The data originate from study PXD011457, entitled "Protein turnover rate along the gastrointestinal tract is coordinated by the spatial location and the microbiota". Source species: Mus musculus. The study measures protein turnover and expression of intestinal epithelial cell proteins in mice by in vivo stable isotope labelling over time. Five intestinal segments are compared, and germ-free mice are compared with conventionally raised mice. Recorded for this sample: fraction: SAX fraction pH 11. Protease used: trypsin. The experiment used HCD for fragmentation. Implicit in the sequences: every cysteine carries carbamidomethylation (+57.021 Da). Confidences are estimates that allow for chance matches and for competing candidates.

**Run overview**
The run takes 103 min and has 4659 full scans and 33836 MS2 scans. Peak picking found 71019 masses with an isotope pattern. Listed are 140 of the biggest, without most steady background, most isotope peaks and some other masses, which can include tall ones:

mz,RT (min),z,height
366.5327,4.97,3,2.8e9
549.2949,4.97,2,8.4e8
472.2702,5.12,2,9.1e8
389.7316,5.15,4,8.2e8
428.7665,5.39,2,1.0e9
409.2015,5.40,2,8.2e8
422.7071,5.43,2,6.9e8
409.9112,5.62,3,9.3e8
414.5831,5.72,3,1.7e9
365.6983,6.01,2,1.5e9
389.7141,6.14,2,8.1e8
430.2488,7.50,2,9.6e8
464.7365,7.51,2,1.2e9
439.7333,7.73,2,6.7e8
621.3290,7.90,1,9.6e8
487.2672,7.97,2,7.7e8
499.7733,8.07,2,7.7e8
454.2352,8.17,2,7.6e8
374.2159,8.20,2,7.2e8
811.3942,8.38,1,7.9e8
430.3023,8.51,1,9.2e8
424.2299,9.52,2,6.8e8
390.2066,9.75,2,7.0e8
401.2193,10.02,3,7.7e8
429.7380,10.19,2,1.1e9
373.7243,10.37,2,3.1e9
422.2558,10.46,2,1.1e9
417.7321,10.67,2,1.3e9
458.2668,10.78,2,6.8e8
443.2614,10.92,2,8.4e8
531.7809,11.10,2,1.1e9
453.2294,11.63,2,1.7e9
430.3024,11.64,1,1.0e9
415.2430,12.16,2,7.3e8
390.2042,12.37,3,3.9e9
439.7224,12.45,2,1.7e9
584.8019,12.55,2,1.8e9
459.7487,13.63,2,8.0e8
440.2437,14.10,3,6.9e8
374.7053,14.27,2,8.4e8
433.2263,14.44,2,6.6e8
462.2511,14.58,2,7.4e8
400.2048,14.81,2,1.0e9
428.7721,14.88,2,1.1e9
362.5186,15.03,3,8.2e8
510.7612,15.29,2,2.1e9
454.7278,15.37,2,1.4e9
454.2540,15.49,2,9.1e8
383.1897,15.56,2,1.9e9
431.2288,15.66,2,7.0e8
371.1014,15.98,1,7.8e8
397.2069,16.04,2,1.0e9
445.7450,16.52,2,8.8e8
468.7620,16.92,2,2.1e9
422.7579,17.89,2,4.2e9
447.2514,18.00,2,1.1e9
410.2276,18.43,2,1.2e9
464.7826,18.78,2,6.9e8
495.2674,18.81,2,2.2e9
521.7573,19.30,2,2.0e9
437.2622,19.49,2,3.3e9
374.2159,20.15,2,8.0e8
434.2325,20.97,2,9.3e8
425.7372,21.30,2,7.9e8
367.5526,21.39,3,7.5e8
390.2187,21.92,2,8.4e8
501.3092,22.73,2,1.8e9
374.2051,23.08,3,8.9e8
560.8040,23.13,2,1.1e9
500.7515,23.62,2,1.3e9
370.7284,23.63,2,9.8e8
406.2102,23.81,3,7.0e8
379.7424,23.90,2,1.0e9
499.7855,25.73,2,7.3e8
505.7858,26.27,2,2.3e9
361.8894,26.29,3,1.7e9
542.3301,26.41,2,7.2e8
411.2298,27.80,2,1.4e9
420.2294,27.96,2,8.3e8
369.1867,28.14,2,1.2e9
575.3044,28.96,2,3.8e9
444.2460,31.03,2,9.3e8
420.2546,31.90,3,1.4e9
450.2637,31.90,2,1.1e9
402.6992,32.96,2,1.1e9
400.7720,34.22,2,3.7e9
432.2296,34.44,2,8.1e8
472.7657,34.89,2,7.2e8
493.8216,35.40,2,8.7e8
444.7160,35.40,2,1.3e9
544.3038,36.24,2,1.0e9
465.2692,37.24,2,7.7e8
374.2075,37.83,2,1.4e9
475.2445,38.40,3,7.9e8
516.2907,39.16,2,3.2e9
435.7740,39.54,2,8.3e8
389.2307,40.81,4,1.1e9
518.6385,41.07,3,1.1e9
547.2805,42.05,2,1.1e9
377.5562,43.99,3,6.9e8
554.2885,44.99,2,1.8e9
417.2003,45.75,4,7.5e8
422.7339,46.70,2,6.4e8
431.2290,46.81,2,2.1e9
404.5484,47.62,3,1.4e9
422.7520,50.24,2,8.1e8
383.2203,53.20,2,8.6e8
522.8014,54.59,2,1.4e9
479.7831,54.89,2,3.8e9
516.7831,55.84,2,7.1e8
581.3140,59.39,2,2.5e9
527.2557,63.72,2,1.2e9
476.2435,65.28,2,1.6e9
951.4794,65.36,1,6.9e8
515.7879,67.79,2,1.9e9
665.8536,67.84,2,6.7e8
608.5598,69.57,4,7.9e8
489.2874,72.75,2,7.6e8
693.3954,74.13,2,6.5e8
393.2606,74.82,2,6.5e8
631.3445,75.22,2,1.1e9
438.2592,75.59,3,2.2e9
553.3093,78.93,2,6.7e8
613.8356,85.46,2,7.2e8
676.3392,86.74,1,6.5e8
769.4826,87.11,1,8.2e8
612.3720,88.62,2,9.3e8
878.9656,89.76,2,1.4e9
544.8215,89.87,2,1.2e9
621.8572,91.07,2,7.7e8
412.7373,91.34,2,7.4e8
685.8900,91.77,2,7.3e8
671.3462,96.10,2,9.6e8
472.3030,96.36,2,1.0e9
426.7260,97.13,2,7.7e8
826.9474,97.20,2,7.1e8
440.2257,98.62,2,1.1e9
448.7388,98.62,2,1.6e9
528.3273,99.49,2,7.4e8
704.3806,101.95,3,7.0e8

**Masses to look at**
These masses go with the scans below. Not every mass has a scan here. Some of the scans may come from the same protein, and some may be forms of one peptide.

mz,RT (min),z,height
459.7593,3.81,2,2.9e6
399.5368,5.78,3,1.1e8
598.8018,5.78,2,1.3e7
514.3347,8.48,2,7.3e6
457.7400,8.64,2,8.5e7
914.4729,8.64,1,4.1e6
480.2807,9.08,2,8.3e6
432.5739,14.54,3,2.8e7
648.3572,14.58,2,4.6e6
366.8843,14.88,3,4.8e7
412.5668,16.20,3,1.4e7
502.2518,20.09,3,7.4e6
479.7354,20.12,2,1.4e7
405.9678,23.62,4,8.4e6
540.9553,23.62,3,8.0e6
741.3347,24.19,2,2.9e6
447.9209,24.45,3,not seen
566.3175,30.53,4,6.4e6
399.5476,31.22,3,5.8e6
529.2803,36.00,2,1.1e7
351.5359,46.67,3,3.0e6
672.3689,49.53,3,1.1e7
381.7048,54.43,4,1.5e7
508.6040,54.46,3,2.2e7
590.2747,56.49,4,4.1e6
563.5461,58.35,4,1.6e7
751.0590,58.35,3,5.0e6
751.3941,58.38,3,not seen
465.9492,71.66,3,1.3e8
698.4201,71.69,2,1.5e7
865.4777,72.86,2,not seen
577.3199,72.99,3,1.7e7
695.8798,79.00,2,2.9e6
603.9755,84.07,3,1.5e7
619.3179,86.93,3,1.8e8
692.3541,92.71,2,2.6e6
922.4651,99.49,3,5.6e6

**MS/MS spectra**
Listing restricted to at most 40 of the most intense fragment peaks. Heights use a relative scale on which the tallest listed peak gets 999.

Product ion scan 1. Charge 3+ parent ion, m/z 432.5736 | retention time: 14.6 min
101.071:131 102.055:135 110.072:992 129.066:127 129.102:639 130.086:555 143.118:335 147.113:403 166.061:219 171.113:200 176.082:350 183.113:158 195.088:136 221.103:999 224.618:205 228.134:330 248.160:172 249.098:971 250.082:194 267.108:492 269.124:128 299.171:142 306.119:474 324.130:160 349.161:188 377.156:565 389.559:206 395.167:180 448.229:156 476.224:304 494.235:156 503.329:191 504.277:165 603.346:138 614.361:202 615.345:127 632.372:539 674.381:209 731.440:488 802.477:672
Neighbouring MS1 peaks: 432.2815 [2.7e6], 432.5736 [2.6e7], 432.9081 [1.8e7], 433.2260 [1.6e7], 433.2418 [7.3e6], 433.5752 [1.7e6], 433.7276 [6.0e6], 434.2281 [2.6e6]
Fragment annotation:
y1 +K	147.113
y2 +T	248.160
y4 +RV	503.329
y5 +E	632.372
y6 +V	731.440
y7 +A	802.477
y11^3+	389.559
b2 +EH	267.108
b3 +G	324.130
b4 +A	395.167
b5 +V	494.235
y1-18	129.102
y1-17	130.086
y5-18	614.361
y5-17	615.345
b2-18	249.098
b3-18	306.119
b4-18	377.156
b5-18	476.224
a1	102.055
int. GA-28	101.071
int. GA	129.066
int. AV-28	143.118
int. AV	171.113
int. HG	195.088
int. GAV	228.134
int. GAVA	299.171
imm H	110.072
Peptide call: EHGAVAVERVTK (99%)
Protein: NSFL1 cofactor p47 (Nsfl1c, Q9CZ44)

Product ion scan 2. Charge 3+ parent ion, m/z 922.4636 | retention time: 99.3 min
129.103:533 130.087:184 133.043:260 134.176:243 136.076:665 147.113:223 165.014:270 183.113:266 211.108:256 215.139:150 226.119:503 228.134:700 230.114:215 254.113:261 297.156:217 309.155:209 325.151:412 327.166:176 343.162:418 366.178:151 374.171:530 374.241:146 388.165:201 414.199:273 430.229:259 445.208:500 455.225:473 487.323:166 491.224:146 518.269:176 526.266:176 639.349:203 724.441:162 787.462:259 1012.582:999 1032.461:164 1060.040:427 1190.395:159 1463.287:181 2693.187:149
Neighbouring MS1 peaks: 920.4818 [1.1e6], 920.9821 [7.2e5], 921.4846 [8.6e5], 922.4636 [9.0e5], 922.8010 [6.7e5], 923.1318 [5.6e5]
Fragment annotation:
y1 +K	147.113
y3 +LN	374.241
y4 +L	487.323
y7 +TQA	787.462
y9 +PQ	1012.582
b2 +LN	228.134
b3 +C	388.165
y1-18	129.103
y1-17	130.087
b2-17	211.108
int. PQT-18	309.155
int. PQT	327.166
int. PQTQ	455.225
int. PQTQA	526.266
int. PQTQAL	639.349
imm C(cam)	133.043
Peptide call: LNCSPDSFRCTLTSIPQTQALLNK as its M+1 isotope (90%)
Protein: SEC24 homolog B, COPII coat complex component (Sec24b, Q80ZX0)

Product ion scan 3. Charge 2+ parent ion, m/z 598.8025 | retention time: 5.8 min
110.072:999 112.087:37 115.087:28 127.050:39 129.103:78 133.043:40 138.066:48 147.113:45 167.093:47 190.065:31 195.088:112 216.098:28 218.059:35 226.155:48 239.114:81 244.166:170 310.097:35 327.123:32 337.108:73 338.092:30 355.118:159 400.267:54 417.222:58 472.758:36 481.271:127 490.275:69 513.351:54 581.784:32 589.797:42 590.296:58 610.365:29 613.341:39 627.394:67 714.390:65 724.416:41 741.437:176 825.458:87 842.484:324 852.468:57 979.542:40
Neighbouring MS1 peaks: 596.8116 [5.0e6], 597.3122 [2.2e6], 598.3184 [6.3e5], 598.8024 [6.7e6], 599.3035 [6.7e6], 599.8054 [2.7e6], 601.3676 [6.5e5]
Fragment annotation:
y1 +K	147.113
y2 +P	244.166
y3 +R	400.267
y4 +L	513.351
y5 +N	627.394
y6 +N	741.437
y7 +T	842.484
y8 +H	979.542
y8^2+	490.275
b2 +CG	218.059
b3 +H	355.118
y1-18	129.103
y2-18	226.155
y5-17	610.365
y6-17	724.416
y7-17	825.458
y8-18^2+	481.271
b3-18	337.108
a1	133.043
a2	190.065
a3	327.123
parent-18^2+	589.797
int. GH-28	167.093
int. GH	195.088
int. TN	216.098
int. HT	239.114
imm H	110.072
imm R-17	112.087
parent-18^2+ isotope	590.296
Peptide call: CGHTNNLRPK (99%)
Protein: Ubiquitin-ribosomal protein eL40 fusion protein (Uba52, P62984)

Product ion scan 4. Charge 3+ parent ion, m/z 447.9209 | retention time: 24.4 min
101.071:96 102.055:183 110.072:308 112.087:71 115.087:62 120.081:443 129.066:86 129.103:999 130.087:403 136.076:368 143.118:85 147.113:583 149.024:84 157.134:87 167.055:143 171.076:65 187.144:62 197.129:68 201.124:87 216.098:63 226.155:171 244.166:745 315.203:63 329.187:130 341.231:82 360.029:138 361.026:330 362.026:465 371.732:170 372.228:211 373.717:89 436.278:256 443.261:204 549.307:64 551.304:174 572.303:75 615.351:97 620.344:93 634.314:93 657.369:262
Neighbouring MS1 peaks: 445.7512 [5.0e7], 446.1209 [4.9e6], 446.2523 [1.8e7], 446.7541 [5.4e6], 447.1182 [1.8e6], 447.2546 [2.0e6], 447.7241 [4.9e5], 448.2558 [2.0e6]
Fragment annotation:
y1 +K	147.113
y2 +P	244.166
y3 +A	315.203
y4 +G	372.228
y5 +A	443.261
y6 +E	572.303
b6	657.369
b6^2+	329.187
y1-18	129.103
y1-17	130.087
y2-18	226.155
imm E	102.055
imm R-17	112.087
Peptide call: RKLSGDLEAGAPK (99%)
Protein: Treacle protein (Tcof1, O08784)

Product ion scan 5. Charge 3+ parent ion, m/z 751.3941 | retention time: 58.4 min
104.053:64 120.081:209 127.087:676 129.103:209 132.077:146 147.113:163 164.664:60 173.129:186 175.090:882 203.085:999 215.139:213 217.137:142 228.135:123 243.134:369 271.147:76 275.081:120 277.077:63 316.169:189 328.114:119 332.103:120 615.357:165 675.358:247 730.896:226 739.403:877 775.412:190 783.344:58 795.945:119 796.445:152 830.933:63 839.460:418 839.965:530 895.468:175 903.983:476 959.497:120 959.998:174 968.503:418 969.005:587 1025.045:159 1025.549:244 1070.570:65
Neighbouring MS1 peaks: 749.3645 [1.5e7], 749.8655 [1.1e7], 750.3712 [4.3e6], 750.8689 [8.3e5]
Fragment annotation:
y1 +K	147.113
y5	615.357
y13^2+	739.403
y14^2+ +L	795.945
y15^2+ +S	839.460
y16^2+ +E	903.983
y17^2+ +E	968.503
y18^2+ +L	1025.045
b2 +AM	203.085
b3 +L	316.169
y1-18	129.103
y13-17^2+	730.896
y16-17^2+	895.468
y17-18^2+	959.497
y17-17^2+	959.998
a2	175.090
int. LE-28	215.139
int. LE	243.134
imm M	104.053
y14^2+ isotope	796.445
y15^2+ isotope	839.965
y17^2+ isotope	969.005
y18^2+ isotope	1025.549
Peptide call: AMLEESLPSSLGQRHPSRQK as its M+1 isotope (90%)
Protein: Meprin A subunit alpha (Mep1a, P28825)

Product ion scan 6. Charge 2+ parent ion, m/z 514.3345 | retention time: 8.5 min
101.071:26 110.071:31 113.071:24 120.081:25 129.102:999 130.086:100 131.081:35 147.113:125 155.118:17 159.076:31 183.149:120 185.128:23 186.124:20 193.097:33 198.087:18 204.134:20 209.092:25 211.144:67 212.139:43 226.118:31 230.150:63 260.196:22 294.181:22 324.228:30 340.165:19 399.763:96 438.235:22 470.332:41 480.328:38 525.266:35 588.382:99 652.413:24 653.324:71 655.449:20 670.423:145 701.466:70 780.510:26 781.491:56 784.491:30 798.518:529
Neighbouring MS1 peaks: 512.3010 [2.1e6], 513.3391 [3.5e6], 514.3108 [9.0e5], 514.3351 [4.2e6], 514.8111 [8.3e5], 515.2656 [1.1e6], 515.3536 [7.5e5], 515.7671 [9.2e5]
Fragment annotation:
y1 +K	147.113
y5	588.382
y6 +I	701.466
y7 +P	798.518
y7^2+	399.763
b2 +TK	230.150
b7	780.510
y1-18	129.102
y1-17	130.086
y7-17	781.491
b2-18	212.139
int. PIL	324.228
int. PILR	480.328
int. PILRAT	652.413
Peptide call: TKPILRATK (99%)
Protein: Triple QxxK/R motif-containing protein (Triqk, B2B9E1)

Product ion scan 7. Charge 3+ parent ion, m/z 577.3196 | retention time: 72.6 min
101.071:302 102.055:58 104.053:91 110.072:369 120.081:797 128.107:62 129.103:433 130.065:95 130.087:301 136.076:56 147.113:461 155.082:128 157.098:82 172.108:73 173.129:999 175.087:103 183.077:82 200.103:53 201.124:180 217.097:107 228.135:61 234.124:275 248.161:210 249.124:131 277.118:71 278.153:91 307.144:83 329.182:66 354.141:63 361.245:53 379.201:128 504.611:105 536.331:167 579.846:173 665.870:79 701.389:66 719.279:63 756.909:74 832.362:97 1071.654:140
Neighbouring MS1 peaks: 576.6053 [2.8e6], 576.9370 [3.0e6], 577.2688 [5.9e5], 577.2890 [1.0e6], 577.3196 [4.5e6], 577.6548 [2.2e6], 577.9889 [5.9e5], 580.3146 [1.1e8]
Fragment annotation:
y1 +K	147.113
y2 +T	248.161
y3 +L	361.245
y10	1071.654
y10^2+	536.331
y11^2+ +S	579.846
y13^2+ +GD	665.870
y14^2+ +A	701.389
b2 +TV	201.124
b3 +Q	329.182
y1-18	129.103
y1-17	130.087
y15-17^2+	756.909
a2	173.129
int. QA-28	172.108
int. QA	200.103
int. VQ	228.135
imm Q	101.071
Peptide call: TVQAGDSPSAVRSILTK (99%)
Protein: Cadherin-related family member 5 (Cdhr5, Q8VHF2)

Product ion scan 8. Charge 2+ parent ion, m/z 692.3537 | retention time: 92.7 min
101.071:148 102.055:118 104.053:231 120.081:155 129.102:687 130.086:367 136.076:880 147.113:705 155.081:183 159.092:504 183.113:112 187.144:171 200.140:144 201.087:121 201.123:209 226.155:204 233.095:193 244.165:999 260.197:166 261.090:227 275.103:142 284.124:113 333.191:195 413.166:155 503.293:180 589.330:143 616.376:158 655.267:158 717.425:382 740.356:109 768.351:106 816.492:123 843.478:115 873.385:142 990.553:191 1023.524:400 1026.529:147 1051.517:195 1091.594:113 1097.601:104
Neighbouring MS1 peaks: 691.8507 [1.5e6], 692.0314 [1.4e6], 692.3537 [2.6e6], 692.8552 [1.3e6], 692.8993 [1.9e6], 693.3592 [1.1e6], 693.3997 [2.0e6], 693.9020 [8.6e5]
Fragment annotation:
y1 +K	147.113
y2 +W	333.191
y7	843.478
y8 +F	990.553
y9 +T	1091.594
b9	1051.517
y1-18	129.102
y1-17	130.086
b2-18	275.103
a1	102.055
a9	1023.524
imm F	120.081
imm Y	136.076
imm W	159.092
Peptide call: (+42.01)-SYTFTRGPVWK (65%)
Protein: Helicase-like transcription factor (Hltf, Q6PCN7), if the peptide is right
Apparently also in the isolation window: MEVDRQNLAEAVTLAERK, 3+, precursor 691.70. Ions: b2 261.090, y4 503.293, y5 616.376, y6 717.425, y7 816.492, b7 873.385

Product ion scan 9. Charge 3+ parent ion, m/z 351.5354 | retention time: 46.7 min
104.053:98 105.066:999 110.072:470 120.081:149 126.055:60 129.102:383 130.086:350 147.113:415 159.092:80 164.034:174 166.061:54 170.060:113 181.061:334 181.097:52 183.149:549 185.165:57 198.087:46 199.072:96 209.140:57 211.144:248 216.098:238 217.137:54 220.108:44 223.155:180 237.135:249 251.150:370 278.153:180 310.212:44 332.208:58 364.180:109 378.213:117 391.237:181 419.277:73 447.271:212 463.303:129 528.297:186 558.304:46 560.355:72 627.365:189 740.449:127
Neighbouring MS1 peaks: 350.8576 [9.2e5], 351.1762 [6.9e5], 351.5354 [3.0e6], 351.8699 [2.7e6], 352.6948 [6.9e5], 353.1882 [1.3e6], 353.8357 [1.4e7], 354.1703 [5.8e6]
Fragment annotation:
y1 +K	147.113
y2 +M	278.153
y3 +L	391.237
y4 +H	528.297
y5 +V	627.365
y6 +L	740.449
b2 +SQ	216.098
y1-18	129.102
y1-17	130.086
b2-18	198.087
b2-17	199.072
int. PLV	310.212
int. PLVH	447.271
int. LVHL	463.303
int. PLVHL	560.355
imm M	104.053
imm H	110.072
Peptide call: SQPLVHLMK (99%)
Protein: SEC24 homolog B, COPII coat complex component (Sec24b, Q80ZX0)

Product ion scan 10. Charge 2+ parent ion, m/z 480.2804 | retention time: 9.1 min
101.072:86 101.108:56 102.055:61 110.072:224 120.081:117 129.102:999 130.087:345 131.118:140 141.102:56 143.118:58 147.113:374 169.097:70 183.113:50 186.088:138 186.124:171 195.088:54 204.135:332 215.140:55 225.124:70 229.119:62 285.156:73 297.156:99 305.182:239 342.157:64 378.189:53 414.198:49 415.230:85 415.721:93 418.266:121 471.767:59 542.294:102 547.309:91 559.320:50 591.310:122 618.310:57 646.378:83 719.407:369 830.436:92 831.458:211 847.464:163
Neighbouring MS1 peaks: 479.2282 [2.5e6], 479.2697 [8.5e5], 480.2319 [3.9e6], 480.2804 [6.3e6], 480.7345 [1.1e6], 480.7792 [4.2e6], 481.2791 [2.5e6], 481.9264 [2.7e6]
Fragment annotation:
y1 +K	147.113
y2 +G	204.135
y3 +T	305.182
y4 +L	418.266
y5 +E	547.309
y6 +V	646.378
y8 +GQ	831.458
b2 +KG	186.124
b5 +QVE	542.294
y1-18	129.102
y1-17	130.087
b2-17	169.097
b3-17	297.156
a1	101.108
parent-17^2+	471.767
int. GQ	186.088
int. LT	215.140
int. VE	229.119
int. GQV	285.156
int. GQVE	414.198
imm Q	101.072
imm E	102.055
Peptide call: KGQVELTGK (99%)
Protein: Alkyldihydroxyacetonephosphate synthase, peroxisomal (Agps, Q8C0I1)

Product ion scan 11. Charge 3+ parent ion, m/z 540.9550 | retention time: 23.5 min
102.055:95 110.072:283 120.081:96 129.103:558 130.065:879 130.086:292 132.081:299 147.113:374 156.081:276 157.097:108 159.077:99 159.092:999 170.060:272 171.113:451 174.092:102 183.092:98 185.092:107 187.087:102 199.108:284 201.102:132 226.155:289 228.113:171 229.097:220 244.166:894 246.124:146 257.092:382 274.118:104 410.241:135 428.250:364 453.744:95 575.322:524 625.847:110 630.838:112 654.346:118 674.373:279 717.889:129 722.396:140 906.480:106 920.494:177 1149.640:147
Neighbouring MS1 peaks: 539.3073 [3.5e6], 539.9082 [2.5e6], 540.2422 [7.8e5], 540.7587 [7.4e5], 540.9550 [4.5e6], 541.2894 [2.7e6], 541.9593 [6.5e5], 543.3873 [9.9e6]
Fragment annotation:
y1 +K	147.113
y2 +P	244.166
y4 +PS	428.250
y6 +PE	654.346
y10	1149.640
y10^2+	575.322
y11^2+ +T	625.847
y12^2+ +P	674.373
y13^2+ +S	717.889
b2 +WS	274.118
y1-18	129.103
y1-17	130.086
y2-18	226.155
y3-18^2+	157.097
y4-18	410.241
a2	246.124
int. PT-28	171.113
int. SP	185.092
int. PT	199.108
int. PNRKPE	722.396
imm E	102.055
imm W	159.092
Peptide call: WSPTPNRKPEPSPK (99%)
Protein: Cadherin-related family member 5 (Cdhr5, Q8VHF2)

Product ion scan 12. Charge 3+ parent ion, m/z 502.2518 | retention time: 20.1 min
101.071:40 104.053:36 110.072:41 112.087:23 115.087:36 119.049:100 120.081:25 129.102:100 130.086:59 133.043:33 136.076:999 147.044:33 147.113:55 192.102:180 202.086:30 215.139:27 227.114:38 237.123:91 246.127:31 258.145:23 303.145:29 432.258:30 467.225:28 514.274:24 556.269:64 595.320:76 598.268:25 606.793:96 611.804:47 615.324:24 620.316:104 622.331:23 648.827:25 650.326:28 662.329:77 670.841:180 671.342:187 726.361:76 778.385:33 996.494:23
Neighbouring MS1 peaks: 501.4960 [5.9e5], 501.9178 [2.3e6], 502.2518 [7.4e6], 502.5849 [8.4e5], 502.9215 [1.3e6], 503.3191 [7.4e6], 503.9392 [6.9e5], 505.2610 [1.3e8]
Fragment annotation:
y1 +K	147.113
y3 +RE	432.258
y4 +Y	595.320
y5 +M	726.361
y8 +AAQ	996.494
y10^2+ +SR	620.316
y11^2+ +T	670.841
b6	650.326
b7 +Q	778.385
y1-18	129.102
y1-17	130.086
y2-18	258.145
y10-17^2+	611.804
y11-17^2+	662.329
a2	237.123
a6	622.331
imm Q	101.071
imm M	104.053
imm R-17	112.087
imm Y	136.076
y11^2+ isotope	671.342
Peptide call: YTSRAAQMYREK as its M+1 isotope (99%)
Protein: ADP-ribosylation factor GTPase-activating protein 2 (Arfgap2, Q99K28)

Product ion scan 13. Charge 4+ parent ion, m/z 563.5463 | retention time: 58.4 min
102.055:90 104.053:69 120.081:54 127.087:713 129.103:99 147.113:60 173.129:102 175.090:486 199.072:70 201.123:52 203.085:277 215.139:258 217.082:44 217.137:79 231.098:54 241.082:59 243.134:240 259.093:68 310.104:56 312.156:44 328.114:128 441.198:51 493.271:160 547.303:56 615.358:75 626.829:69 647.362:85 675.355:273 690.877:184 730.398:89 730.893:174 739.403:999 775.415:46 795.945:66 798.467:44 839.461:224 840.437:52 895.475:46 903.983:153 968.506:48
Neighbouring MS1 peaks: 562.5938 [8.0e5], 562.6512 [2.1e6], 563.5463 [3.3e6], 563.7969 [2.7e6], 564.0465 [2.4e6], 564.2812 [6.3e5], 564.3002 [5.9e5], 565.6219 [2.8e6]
Fragment annotation:
y1 +K	147.113
y5	615.358
y9^2+	547.303
y11^2+ +SL	647.362
y12^2+ +S	690.877
y13^2+ +P	739.403
y13^3+	493.271
y14^2+ +L	795.945
y15^2+ +S	839.461
y16^2+ +E	903.983
y17^2+ +E	968.506
b2 +AM	203.085
y1-18	129.103
y13-18^2+	730.398
y13-17^2+	730.893
y16-17^2+	895.475
a2	175.090
int. SL-28	173.129
int. ES-18	199.072
int. SL	201.123
int. LE-28	215.139
int. ES	217.082
int. EE-28	231.098
int. EE-18	241.082
int. LE	243.134
int. EE	259.093
imm E	102.055
imm M	104.053
Peptide call: AMLEESLPSSLGQRHPSRQK (99%)
Protein: Meprin A subunit alpha (Mep1a, P28825)

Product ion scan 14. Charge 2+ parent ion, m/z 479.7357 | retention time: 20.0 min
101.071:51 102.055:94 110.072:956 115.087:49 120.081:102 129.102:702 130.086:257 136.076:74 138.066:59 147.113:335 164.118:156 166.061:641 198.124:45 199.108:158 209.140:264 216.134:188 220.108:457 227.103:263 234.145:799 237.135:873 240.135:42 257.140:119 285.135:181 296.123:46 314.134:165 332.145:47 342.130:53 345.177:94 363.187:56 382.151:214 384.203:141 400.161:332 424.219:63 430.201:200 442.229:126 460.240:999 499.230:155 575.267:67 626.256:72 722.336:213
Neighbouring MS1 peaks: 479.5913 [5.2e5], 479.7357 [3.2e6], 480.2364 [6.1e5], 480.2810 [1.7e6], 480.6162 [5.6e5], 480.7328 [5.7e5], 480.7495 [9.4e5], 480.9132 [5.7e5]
Fragment annotation:
y1 +K	147.113
y2 +S	234.145
y3 +E	363.187
y4 +P	460.240
y5 +D	575.267
y6 +F	722.336
y7^2+ +H	430.201
b2 +VH	237.135
b3 +F	384.203
b4 +D	499.230
y1-18	129.102
y1-17	130.086
y2-18	216.134
y3-18	345.177
y4-18	442.229
a2	209.140
int. PE-28	199.108
int. PE	227.103
int. HF-28	257.140
int. HF	285.135
int. PES-18	296.123
int. PES	314.134
int. DPE	342.130
int. HFD	400.161
imm E	102.055
imm H	110.072
imm F	120.081
Peptide call: VHFDPESK (99%)
Protein: Elongation factor G, mitochondrial (Gfm1, Q8K0D5)

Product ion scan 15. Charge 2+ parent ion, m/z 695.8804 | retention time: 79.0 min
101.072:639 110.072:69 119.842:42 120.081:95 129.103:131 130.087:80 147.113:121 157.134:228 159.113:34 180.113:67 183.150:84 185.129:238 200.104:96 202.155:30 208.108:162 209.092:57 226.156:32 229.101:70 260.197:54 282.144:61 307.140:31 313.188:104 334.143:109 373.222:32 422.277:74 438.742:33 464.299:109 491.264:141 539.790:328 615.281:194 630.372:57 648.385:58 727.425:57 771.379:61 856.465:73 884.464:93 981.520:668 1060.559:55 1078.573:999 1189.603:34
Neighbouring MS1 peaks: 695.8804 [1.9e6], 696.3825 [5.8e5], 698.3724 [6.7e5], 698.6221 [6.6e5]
Fragment annotation:
y3 +PMS	334.143
y6 +PPS	615.281
y7 +R	771.379
y8 +L	884.464
y9 +P	981.520
y9^2+	491.264
y10 +P	1078.573
y10^2+	539.790
b2 +LA	185.129
b3 +Q	313.188
y10-18	1060.559
y11-17	1189.603
a2	157.134
int. AQ	200.104
int. PM	229.101
int. PPS	282.144
int. PPLR	464.299
int. PLRPPS	648.385
imm Q	101.072
Peptide call: LAQPPLRPPSPMS (99%)
Protein: Cadherin-related family member 5 (Cdhr5, Q8VHF2)

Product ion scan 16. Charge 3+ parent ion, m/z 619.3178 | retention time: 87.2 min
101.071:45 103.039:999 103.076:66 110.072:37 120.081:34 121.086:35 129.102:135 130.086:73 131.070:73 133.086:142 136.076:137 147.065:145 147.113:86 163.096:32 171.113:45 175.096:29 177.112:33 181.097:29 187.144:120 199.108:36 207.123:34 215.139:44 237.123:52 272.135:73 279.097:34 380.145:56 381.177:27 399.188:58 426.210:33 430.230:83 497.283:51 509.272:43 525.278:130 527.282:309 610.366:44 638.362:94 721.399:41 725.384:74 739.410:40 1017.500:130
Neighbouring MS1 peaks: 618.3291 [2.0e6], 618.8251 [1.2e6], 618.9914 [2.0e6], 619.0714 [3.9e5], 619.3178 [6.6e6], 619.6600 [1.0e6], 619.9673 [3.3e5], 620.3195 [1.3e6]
Fragment annotation: none made
Peptide call: not identified

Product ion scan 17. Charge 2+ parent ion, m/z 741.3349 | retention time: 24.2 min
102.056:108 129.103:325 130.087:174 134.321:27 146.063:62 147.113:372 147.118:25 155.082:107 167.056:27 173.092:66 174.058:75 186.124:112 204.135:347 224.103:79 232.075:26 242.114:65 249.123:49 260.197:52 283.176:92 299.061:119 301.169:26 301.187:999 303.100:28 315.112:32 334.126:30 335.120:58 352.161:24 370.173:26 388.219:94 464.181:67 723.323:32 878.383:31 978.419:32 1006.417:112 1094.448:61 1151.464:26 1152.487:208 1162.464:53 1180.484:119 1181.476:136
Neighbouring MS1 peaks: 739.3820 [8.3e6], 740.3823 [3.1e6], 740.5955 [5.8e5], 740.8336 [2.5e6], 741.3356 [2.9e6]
Fragment annotation:
y1 +K	147.113
y2 +G	204.135
y3 +P	301.187
y4 +S	388.219
b9	1094.448
b10 +S	1181.476
y1-18	129.103
y1-17	130.087
y2-18	186.124
y3-18	283.176
int. PG	155.082
int. SPG-18	224.103
int. SPG	242.114
imm E	102.056
Peptide call: (+43.01)-METRESTESSPGK (40%)
Protein: ADP-sugar pyrophosphatase (Nudt5, Q9JKX6), if the peptide is right

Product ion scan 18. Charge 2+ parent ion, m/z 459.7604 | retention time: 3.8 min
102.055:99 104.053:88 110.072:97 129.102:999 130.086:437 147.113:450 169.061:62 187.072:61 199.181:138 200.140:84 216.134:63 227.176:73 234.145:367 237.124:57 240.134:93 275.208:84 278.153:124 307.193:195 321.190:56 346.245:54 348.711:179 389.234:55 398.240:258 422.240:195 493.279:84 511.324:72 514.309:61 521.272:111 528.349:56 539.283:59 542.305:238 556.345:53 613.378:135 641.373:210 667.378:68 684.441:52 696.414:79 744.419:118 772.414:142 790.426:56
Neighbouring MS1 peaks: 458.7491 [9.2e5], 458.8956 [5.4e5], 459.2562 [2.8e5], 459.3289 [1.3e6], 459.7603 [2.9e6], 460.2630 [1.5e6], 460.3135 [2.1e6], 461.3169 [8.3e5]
Fragment annotation:
y1 +K	147.113
y2 +M	278.153
y6	790.426
b4	542.305
b5 +V	641.373
b5^2+	321.190
b6 +M	772.414
y1-18	129.102
y1-17	130.086
a4	514.309
a5	613.378
a6	744.419
imm E	102.055
imm M	104.053
Peptide call: KRQEVMK (90%)
Protein: Alkyldihydroxyacetonephosphate synthase, peroxisomal (Agps, Q8C0I1)

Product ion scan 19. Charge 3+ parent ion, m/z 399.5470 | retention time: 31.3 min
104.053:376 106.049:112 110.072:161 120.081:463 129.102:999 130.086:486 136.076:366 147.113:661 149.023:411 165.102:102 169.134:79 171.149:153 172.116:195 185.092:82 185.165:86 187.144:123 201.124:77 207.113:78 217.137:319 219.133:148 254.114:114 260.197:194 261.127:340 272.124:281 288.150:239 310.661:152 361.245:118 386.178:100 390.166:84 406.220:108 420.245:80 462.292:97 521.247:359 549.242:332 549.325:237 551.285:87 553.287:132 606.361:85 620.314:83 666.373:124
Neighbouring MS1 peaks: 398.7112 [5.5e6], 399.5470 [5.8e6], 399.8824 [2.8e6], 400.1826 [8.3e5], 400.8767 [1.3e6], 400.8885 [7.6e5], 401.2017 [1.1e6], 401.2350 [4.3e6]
Fragment annotation:
y1 +K	147.113
y2 +I	260.197
y3 +T	361.245
y4 +T	462.292
y5 +S	549.325
b4	386.178
b5 +Y	549.242
y1-18	129.102
y1-17	130.086
a5	521.247
imm Y	136.076
Peptide call: DGRGYVSTTIK (99%)
Protein: Signal transducer and transcription activator 6 (Stat6, P52633)

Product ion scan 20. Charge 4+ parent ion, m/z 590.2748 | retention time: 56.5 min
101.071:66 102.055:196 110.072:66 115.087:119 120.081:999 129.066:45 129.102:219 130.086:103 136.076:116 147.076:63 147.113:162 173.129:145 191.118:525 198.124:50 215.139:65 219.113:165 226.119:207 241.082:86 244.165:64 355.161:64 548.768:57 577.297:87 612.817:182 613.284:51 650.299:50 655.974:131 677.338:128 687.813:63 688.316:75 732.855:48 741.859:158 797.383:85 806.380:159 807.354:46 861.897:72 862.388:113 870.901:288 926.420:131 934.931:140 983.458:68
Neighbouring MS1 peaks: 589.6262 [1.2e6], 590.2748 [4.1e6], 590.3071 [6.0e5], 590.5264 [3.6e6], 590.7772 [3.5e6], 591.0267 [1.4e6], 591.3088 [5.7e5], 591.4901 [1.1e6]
Fragment annotation:
y1 +K	147.113
y10^2+	577.297
y11^2+ +A	612.817
y12^2+ +E	677.338
y13^2+ +E	741.859
y14^2+ +E	806.380
y15^2+ +E	870.901
y16^2+ +Q	934.931
y17^2+ +P	983.458
y17^3+	655.974
b2 +AF	219.113
b16^2+	862.388
y1-18	129.102
y1-17	130.086
y13-18^2+	732.855
y14-18^2+	797.383
y15-18^2+	861.897
y16-17^2+	926.420
a2	191.118
int. AG	129.066
int. PQ-28	198.124
int. PQ	226.119
int. PQE	355.161
imm Q	101.071
imm E	102.055
imm F	120.081
Peptide call: AFSSPQEEEEAGFTGRRMNSK (99%)
Protein: Elongin-A (Eloa, Q8CB77)

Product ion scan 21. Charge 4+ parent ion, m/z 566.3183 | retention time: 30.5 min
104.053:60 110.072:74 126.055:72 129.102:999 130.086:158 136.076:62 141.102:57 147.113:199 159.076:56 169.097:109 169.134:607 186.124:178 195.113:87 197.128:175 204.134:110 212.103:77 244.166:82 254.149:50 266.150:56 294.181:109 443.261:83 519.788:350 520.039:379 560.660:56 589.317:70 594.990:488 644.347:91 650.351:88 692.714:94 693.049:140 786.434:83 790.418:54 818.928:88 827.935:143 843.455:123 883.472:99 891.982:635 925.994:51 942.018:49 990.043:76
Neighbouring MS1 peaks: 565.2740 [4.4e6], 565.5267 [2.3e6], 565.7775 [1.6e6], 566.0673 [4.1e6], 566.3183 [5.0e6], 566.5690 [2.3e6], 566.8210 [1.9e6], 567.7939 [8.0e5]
Fragment annotation:
y1 +K	147.113
y2 +G	204.134
y5 +PAA	443.261
y16^2+	786.434
y17^2+ +N	843.455
y18^2+ +P	891.982
y18^3+	594.990
y20^2+ +PV	990.043
y21^3+ +P	692.714
y21^4+	519.788
b2 +GK	186.124
y1-18	129.102
y1-17	130.086
y18-17^2+	883.472
b2-17	169.097
b3-17	266.150
int. PPV	294.181
y21^4+ isotope	520.039
y21^3+ isotope	693.049
Peptide call: GKPPVPNSTVSARGQRSVPAAGK as its M+1 isotope (90%)
Protein: Treacle protein (Tcof1, O08784)

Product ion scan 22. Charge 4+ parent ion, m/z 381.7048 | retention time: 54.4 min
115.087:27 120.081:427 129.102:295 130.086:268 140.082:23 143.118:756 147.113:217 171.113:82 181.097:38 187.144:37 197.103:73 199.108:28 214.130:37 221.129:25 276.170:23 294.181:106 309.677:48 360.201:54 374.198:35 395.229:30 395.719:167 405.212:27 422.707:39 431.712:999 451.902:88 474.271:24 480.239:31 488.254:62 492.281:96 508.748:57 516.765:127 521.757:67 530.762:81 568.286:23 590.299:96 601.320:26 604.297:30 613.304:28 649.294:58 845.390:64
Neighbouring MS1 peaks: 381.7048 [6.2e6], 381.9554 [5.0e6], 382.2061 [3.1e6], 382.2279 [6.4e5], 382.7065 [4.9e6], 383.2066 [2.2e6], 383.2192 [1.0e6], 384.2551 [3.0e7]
Fragment annotation:
y1 +K	147.113
y2 +F	294.181
y3 +T	395.229
y4 +P	492.281
y11^3+	451.902
b2 +GI	171.113
b9^2+	516.765
y1-18	129.102
y1-17	130.086
y2-18	276.170
y4-18	474.271
a2	143.118
int. PT-18	181.097
int. PT	199.108
int. GR	214.130
imm F	120.081
Peptide call: GIGRFTREDPTFK (90%)
Protein: Elongation factor G, mitochondrial (Gfm1, Q8K0D5)

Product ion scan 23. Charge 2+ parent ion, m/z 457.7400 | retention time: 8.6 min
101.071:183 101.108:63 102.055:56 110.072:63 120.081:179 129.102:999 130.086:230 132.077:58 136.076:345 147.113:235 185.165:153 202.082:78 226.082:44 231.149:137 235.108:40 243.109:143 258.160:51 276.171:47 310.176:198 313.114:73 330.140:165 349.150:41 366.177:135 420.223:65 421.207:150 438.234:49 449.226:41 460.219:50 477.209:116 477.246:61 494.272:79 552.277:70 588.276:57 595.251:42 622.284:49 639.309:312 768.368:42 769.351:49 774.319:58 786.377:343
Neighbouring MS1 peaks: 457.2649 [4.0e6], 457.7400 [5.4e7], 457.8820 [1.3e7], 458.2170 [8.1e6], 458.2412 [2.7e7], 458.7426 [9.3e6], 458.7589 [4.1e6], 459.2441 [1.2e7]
Fragment annotation:
y1 +K	147.113
y2 +Y	310.176
y3 +Q	438.234
y4 +N	552.277
y5 +S	639.309
y6 +F	786.377
b2 +KF	276.171
b4 +SN	477.246
b6 +QY	768.368
y1-18	129.102
y1-17	130.086
y3-18	420.223
y3-17	421.207
y5-17	622.284
y6-17	769.351
b2-18	258.160
b4-17	460.219
b5-17	588.276
a1	101.108
parent-17^2+	449.226
int. SN	202.082
int. FS	235.108
int. NQ	243.109
int. SNQ	330.140
int. FSN	349.150
int. FSNQ	477.209
imm Q	101.071
imm F	120.081
imm Y	136.076
Peptide call: KFSNQYK (99%)
Protein: Ras-related protein Rab-7a (Rab7a, P51150)

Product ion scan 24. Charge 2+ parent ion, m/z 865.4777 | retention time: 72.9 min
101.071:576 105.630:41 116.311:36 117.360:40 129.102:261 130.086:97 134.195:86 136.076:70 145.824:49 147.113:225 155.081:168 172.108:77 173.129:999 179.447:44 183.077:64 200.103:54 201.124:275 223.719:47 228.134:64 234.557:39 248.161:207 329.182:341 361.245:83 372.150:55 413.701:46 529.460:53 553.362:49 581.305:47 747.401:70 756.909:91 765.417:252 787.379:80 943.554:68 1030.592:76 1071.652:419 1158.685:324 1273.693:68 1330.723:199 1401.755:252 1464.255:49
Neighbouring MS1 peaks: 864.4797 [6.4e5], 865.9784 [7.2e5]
The same neutral mass as scan 7, in a different charge state and at about the same time. Shared peaks include scan 7's b2, b3, y1, y2, y3 and y10.
Fragment annotation:
y1 +K	147.113
y2 +T	248.161
y3 +L	361.245
y10	1071.652
y11 +S	1158.685
y13 +GD	1330.723
y15^2+ +QA	765.417
b2 +TV	201.124
b3 +Q	329.182
y1-18	129.102
y1-17	130.086
y15-17^2+	756.909
a2	173.129
int. QA-28	172.108
int. QA	200.103
int. VQ	228.134
int. QAGD	372.150
imm Q	101.071
Peptide call: TVQAGDSPSAVRSILTK (99%)
Protein: Cadherin-related family member 5 (Cdhr5, Q8VHF2)

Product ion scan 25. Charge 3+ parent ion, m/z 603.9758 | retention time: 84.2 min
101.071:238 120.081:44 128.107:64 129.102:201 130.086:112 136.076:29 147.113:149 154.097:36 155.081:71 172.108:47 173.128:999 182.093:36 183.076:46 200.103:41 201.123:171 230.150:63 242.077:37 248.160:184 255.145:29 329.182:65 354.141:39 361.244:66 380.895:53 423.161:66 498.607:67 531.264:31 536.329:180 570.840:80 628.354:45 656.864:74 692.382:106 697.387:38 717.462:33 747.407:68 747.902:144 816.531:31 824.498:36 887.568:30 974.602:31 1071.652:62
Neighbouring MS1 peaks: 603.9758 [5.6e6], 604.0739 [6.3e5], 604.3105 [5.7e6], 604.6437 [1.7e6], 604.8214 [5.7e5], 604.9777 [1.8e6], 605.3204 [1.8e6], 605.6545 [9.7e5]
Relative to scan 24, the neutral mass is about 79.96 Da heavier. The peaks in common include scan 24's b2, b3, y1, y2, y3 and y10.
Fragment annotation:
y1 +K	147.113
y2 +T	248.160
y3 +L	361.244
y6 +RSI	717.462
y7 +V	816.531
y8 +A	887.568
y9 +S	974.602
y10 +P	1071.652
y10^2+	536.329
b2 +TV	201.123
b3 +Q	329.182
y1-18	129.102
y1-17	130.086
y2-18	230.150
y11-98^2+	570.840
y12-98^2+	628.354
y13-98^2+	656.864
y14-98^2+	692.382
a2	173.128
int. QA-28	172.108
int. QA	200.103
imm Q	101.071
Peptide call: TVQAGDS(+79.97)PSAVRSILTK (99%)
Protein: Cadherin-related family member 5 (Cdhr5, Q8VHF2)

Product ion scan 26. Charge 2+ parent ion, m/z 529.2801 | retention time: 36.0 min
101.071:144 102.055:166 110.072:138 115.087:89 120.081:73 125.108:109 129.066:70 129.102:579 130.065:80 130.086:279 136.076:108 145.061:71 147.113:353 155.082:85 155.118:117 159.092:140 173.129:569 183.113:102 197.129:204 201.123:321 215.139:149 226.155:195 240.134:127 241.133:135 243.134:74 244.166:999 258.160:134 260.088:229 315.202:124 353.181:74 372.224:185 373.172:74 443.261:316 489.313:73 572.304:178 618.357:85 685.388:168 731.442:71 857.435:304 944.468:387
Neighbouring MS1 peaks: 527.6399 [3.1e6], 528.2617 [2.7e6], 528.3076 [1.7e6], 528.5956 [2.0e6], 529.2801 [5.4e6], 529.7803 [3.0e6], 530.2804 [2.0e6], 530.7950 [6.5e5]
Relative to scan 4, the neutral mass is about 284.20 Da lighter. Shared peaks include scan 4's y1, y2, y3, y4, y5 and y6. Shifted by that mass: scan 4's b6 to 373.172 (b4 here).
Fragment annotation:
y1 +K	147.113
y2 +P	244.166
y3 +A	315.202
y4 +G	372.224
y5 +A	443.261
y6 +E	572.304
y7 +L	685.388
y9 +GD	857.435
y10 +S	944.468
b2 +LS	201.123
b4 +GD	373.172
y1-18	129.102
y1-17	130.086
y2-18	226.155
b2-18	183.113
b3-18	240.134
a2	173.129
int. AG-28	101.071
int. AG	129.066
int. SG	145.061
int. LE-28	215.139
int. LE	243.134
int. SGD	260.088
imm E	102.055
Peptide call: LSGDLEAGAPK (99%)
Protein: Treacle protein (Tcof1, O08784)

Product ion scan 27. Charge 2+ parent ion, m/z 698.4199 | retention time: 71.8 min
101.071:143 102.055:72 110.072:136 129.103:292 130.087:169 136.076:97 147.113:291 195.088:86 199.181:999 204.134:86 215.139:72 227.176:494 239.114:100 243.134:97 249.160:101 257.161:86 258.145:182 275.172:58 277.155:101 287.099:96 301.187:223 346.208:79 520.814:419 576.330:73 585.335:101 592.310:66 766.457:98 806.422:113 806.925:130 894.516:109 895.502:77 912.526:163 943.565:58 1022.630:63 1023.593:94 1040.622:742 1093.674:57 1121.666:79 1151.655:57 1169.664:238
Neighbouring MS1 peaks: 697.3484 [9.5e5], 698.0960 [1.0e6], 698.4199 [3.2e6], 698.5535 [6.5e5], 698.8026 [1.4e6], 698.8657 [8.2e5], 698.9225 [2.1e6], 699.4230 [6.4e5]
Fragment annotation:
y1 +K	147.113
y2 +Q	275.172
y3 +A	346.208
y8	943.565
y9 +P	1040.622
y9^2+	520.814
y10 +E	1169.664
y10^2+	585.335
b2 +II	227.176
b10	1121.666
y1-18	129.103
y1-17	130.087
y2-18	257.161
y2-17	258.145
y9-17	1023.593
y10-18	1151.655
y10-18^2+	576.330
a2	199.181
a10	1093.674
int. IE-28	215.139
int. IE	243.134
imm Q	101.071
imm E	102.055
Peptide call: IIEPSLRQLAQK (99%)
Protein: Ubiquitin-ribosomal protein eL40 fusion protein (Uba52, P62984)

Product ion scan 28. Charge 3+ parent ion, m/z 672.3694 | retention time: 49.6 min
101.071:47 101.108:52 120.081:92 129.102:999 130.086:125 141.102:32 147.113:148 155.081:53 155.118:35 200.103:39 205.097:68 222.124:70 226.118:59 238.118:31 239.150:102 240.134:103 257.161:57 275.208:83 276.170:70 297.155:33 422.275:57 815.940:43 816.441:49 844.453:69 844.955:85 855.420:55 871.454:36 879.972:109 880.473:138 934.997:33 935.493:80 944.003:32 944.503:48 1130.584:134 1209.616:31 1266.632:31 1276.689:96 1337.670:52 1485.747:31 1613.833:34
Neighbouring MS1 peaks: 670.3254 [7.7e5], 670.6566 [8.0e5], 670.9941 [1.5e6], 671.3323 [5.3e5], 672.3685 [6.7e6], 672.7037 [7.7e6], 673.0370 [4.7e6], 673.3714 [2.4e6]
Fragment annotation:
y15^2+	844.453
y17^2+ +AK	944.003
b2 +QA	200.103
b12	1276.689
b16^2+	871.454
y2-17	257.161
y17-18^2+	934.997
y17-17^2+	935.493
b11-18	1130.584
a1	101.071
imm K	101.108
imm F	120.081
y15^2+ isotope	844.955
y17^2+ isotope	944.503
Peptide call: QAKMAFVN(+0.98)SVAKPPRDVR (20%) / M(+15.99)INLSVPGTIDERAINKK (10%)
The fragments do not clearly separate these candidates.
Protein: Elongin-A (Eloa, Q8CB77), if the peptide is right

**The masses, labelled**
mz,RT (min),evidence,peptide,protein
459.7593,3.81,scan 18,KRQEVMK,Agps
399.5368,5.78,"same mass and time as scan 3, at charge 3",CGHTNNLRPK,Uba52
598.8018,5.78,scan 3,CGHTNNLRPK,Uba52
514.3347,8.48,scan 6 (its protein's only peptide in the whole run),TKPILRATK,Triqk (rests on one peptide)
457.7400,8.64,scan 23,KFSNQYK,Rab7a
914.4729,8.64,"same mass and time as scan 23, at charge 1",KFSNQYK,Rab7a
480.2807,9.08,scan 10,KGQVELTGK,Agps
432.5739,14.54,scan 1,EHGAVAVERVTK,Nsfl1c
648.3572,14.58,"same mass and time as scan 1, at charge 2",EHGAVAVERVTK,Nsfl1c
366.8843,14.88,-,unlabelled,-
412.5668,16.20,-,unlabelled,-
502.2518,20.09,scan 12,YTSRAAQMYREK as its M+1 isotope,Arfgap2
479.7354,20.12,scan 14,VHFDPESK,Gfm1
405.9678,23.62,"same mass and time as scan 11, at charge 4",WSPTPNRKPEPSPK,Cdhr5
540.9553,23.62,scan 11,WSPTPNRKPEPSPK,Cdhr5
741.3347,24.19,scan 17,(+43.01)-METRESTESSPGK (only a guess),"Nudt5, if the peptide is right"
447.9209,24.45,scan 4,RKLSGDLEAGAPK,Tcof1
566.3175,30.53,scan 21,GKPPVPNSTVSARGQRSVPAAGK as its M+1 isotope,Tcof1
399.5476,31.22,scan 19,DGRGYVSTTIK,Stat6
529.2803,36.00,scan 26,LSGDLEAGAPK,Tcof1
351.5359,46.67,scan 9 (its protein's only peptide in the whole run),SQPLVHLMK,Sec24b (rests on one peptide)
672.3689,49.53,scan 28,QAKMAFVN(+0.98)SVAKPPRDVR (only a guess),"Eloa, if the peptide is right"
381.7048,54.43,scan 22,GIGRFTREDPTFK,Gfm1
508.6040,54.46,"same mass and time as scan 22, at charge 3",GIGRFTREDPTFK,Gfm1
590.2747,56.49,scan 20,AFSSPQEEEEAGFTGRRMNSK,Eloa
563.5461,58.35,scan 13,AMLEESLPSSLGQRHPSRQK,Mep1a
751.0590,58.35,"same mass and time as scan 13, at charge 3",AMLEESLPSSLGQRHPSRQK,Mep1a
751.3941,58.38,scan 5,AMLEESLPSSLGQRHPSRQK as its M+1 isotope,Mep1a
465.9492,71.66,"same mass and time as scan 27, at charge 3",IIEPSLRQLAQK,Uba52
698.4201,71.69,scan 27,IIEPSLRQLAQK,Uba52
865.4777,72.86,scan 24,TVQAGDSPSAVRSILTK,Cdhr5
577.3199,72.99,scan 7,TVQAGDSPSAVRSILTK,Cdhr5
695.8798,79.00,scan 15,LAQPPLRPPSPMS,Cdhr5
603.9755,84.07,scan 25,TVQAGDS(+79.97)PSAVRSILTK,Cdhr5
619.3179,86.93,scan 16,unlabelled,-
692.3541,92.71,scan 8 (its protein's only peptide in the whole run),(+42.01)-SYTFTRGPVWK (uncertain),"Hltf, if the peptide is right (rests on one peptide)"
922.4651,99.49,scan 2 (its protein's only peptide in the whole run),LNCSPDSFRCTLTSIPQTQALLNK as its M+1 isotope,Sec24b (rests on one peptide)

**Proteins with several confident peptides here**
- Scans 2 and 9: 2 peptides of SEC24 homolog B, COPII coat complex component (Sec24b, Q80ZX0). These scans cover residues 536-559 and 1090-1098 of its 1251 residues.
- Scans 3 and 27: 2 peptides of Ubiquitin-ribosomal protein eL40 fusion protein (Uba52, P62984). These scans cover residues 77-88 and 115-124 of its 128 residues.
- Scans 4, 21 and 26: 3 peptides of Treacle protein (Tcof1, O08784). These scans cover residues 715-737 and 1188-1200 of its 1320 residues.
- Scans 7, 11, 15, 24 and 25: 3 peptides of Cadherin-related family member 5 (Cdhr5, Q8VHF2). These scans cover residues 698-724 and 747-763 of its 831 residues.
- Scans 10 and 18: 2 peptides of Alkyldihydroxyacetonephosphate synthase, peroxisomal (Agps, Q8C0I1). These scans cover residues 73-79 and 95-103 of its 645 residues.
- Scans 14 and 22: 2 peptides of Elongation factor G, mitochondrial (Gfm1, Q8K0D5). These scans cover residues 469-489 of its 751 residues.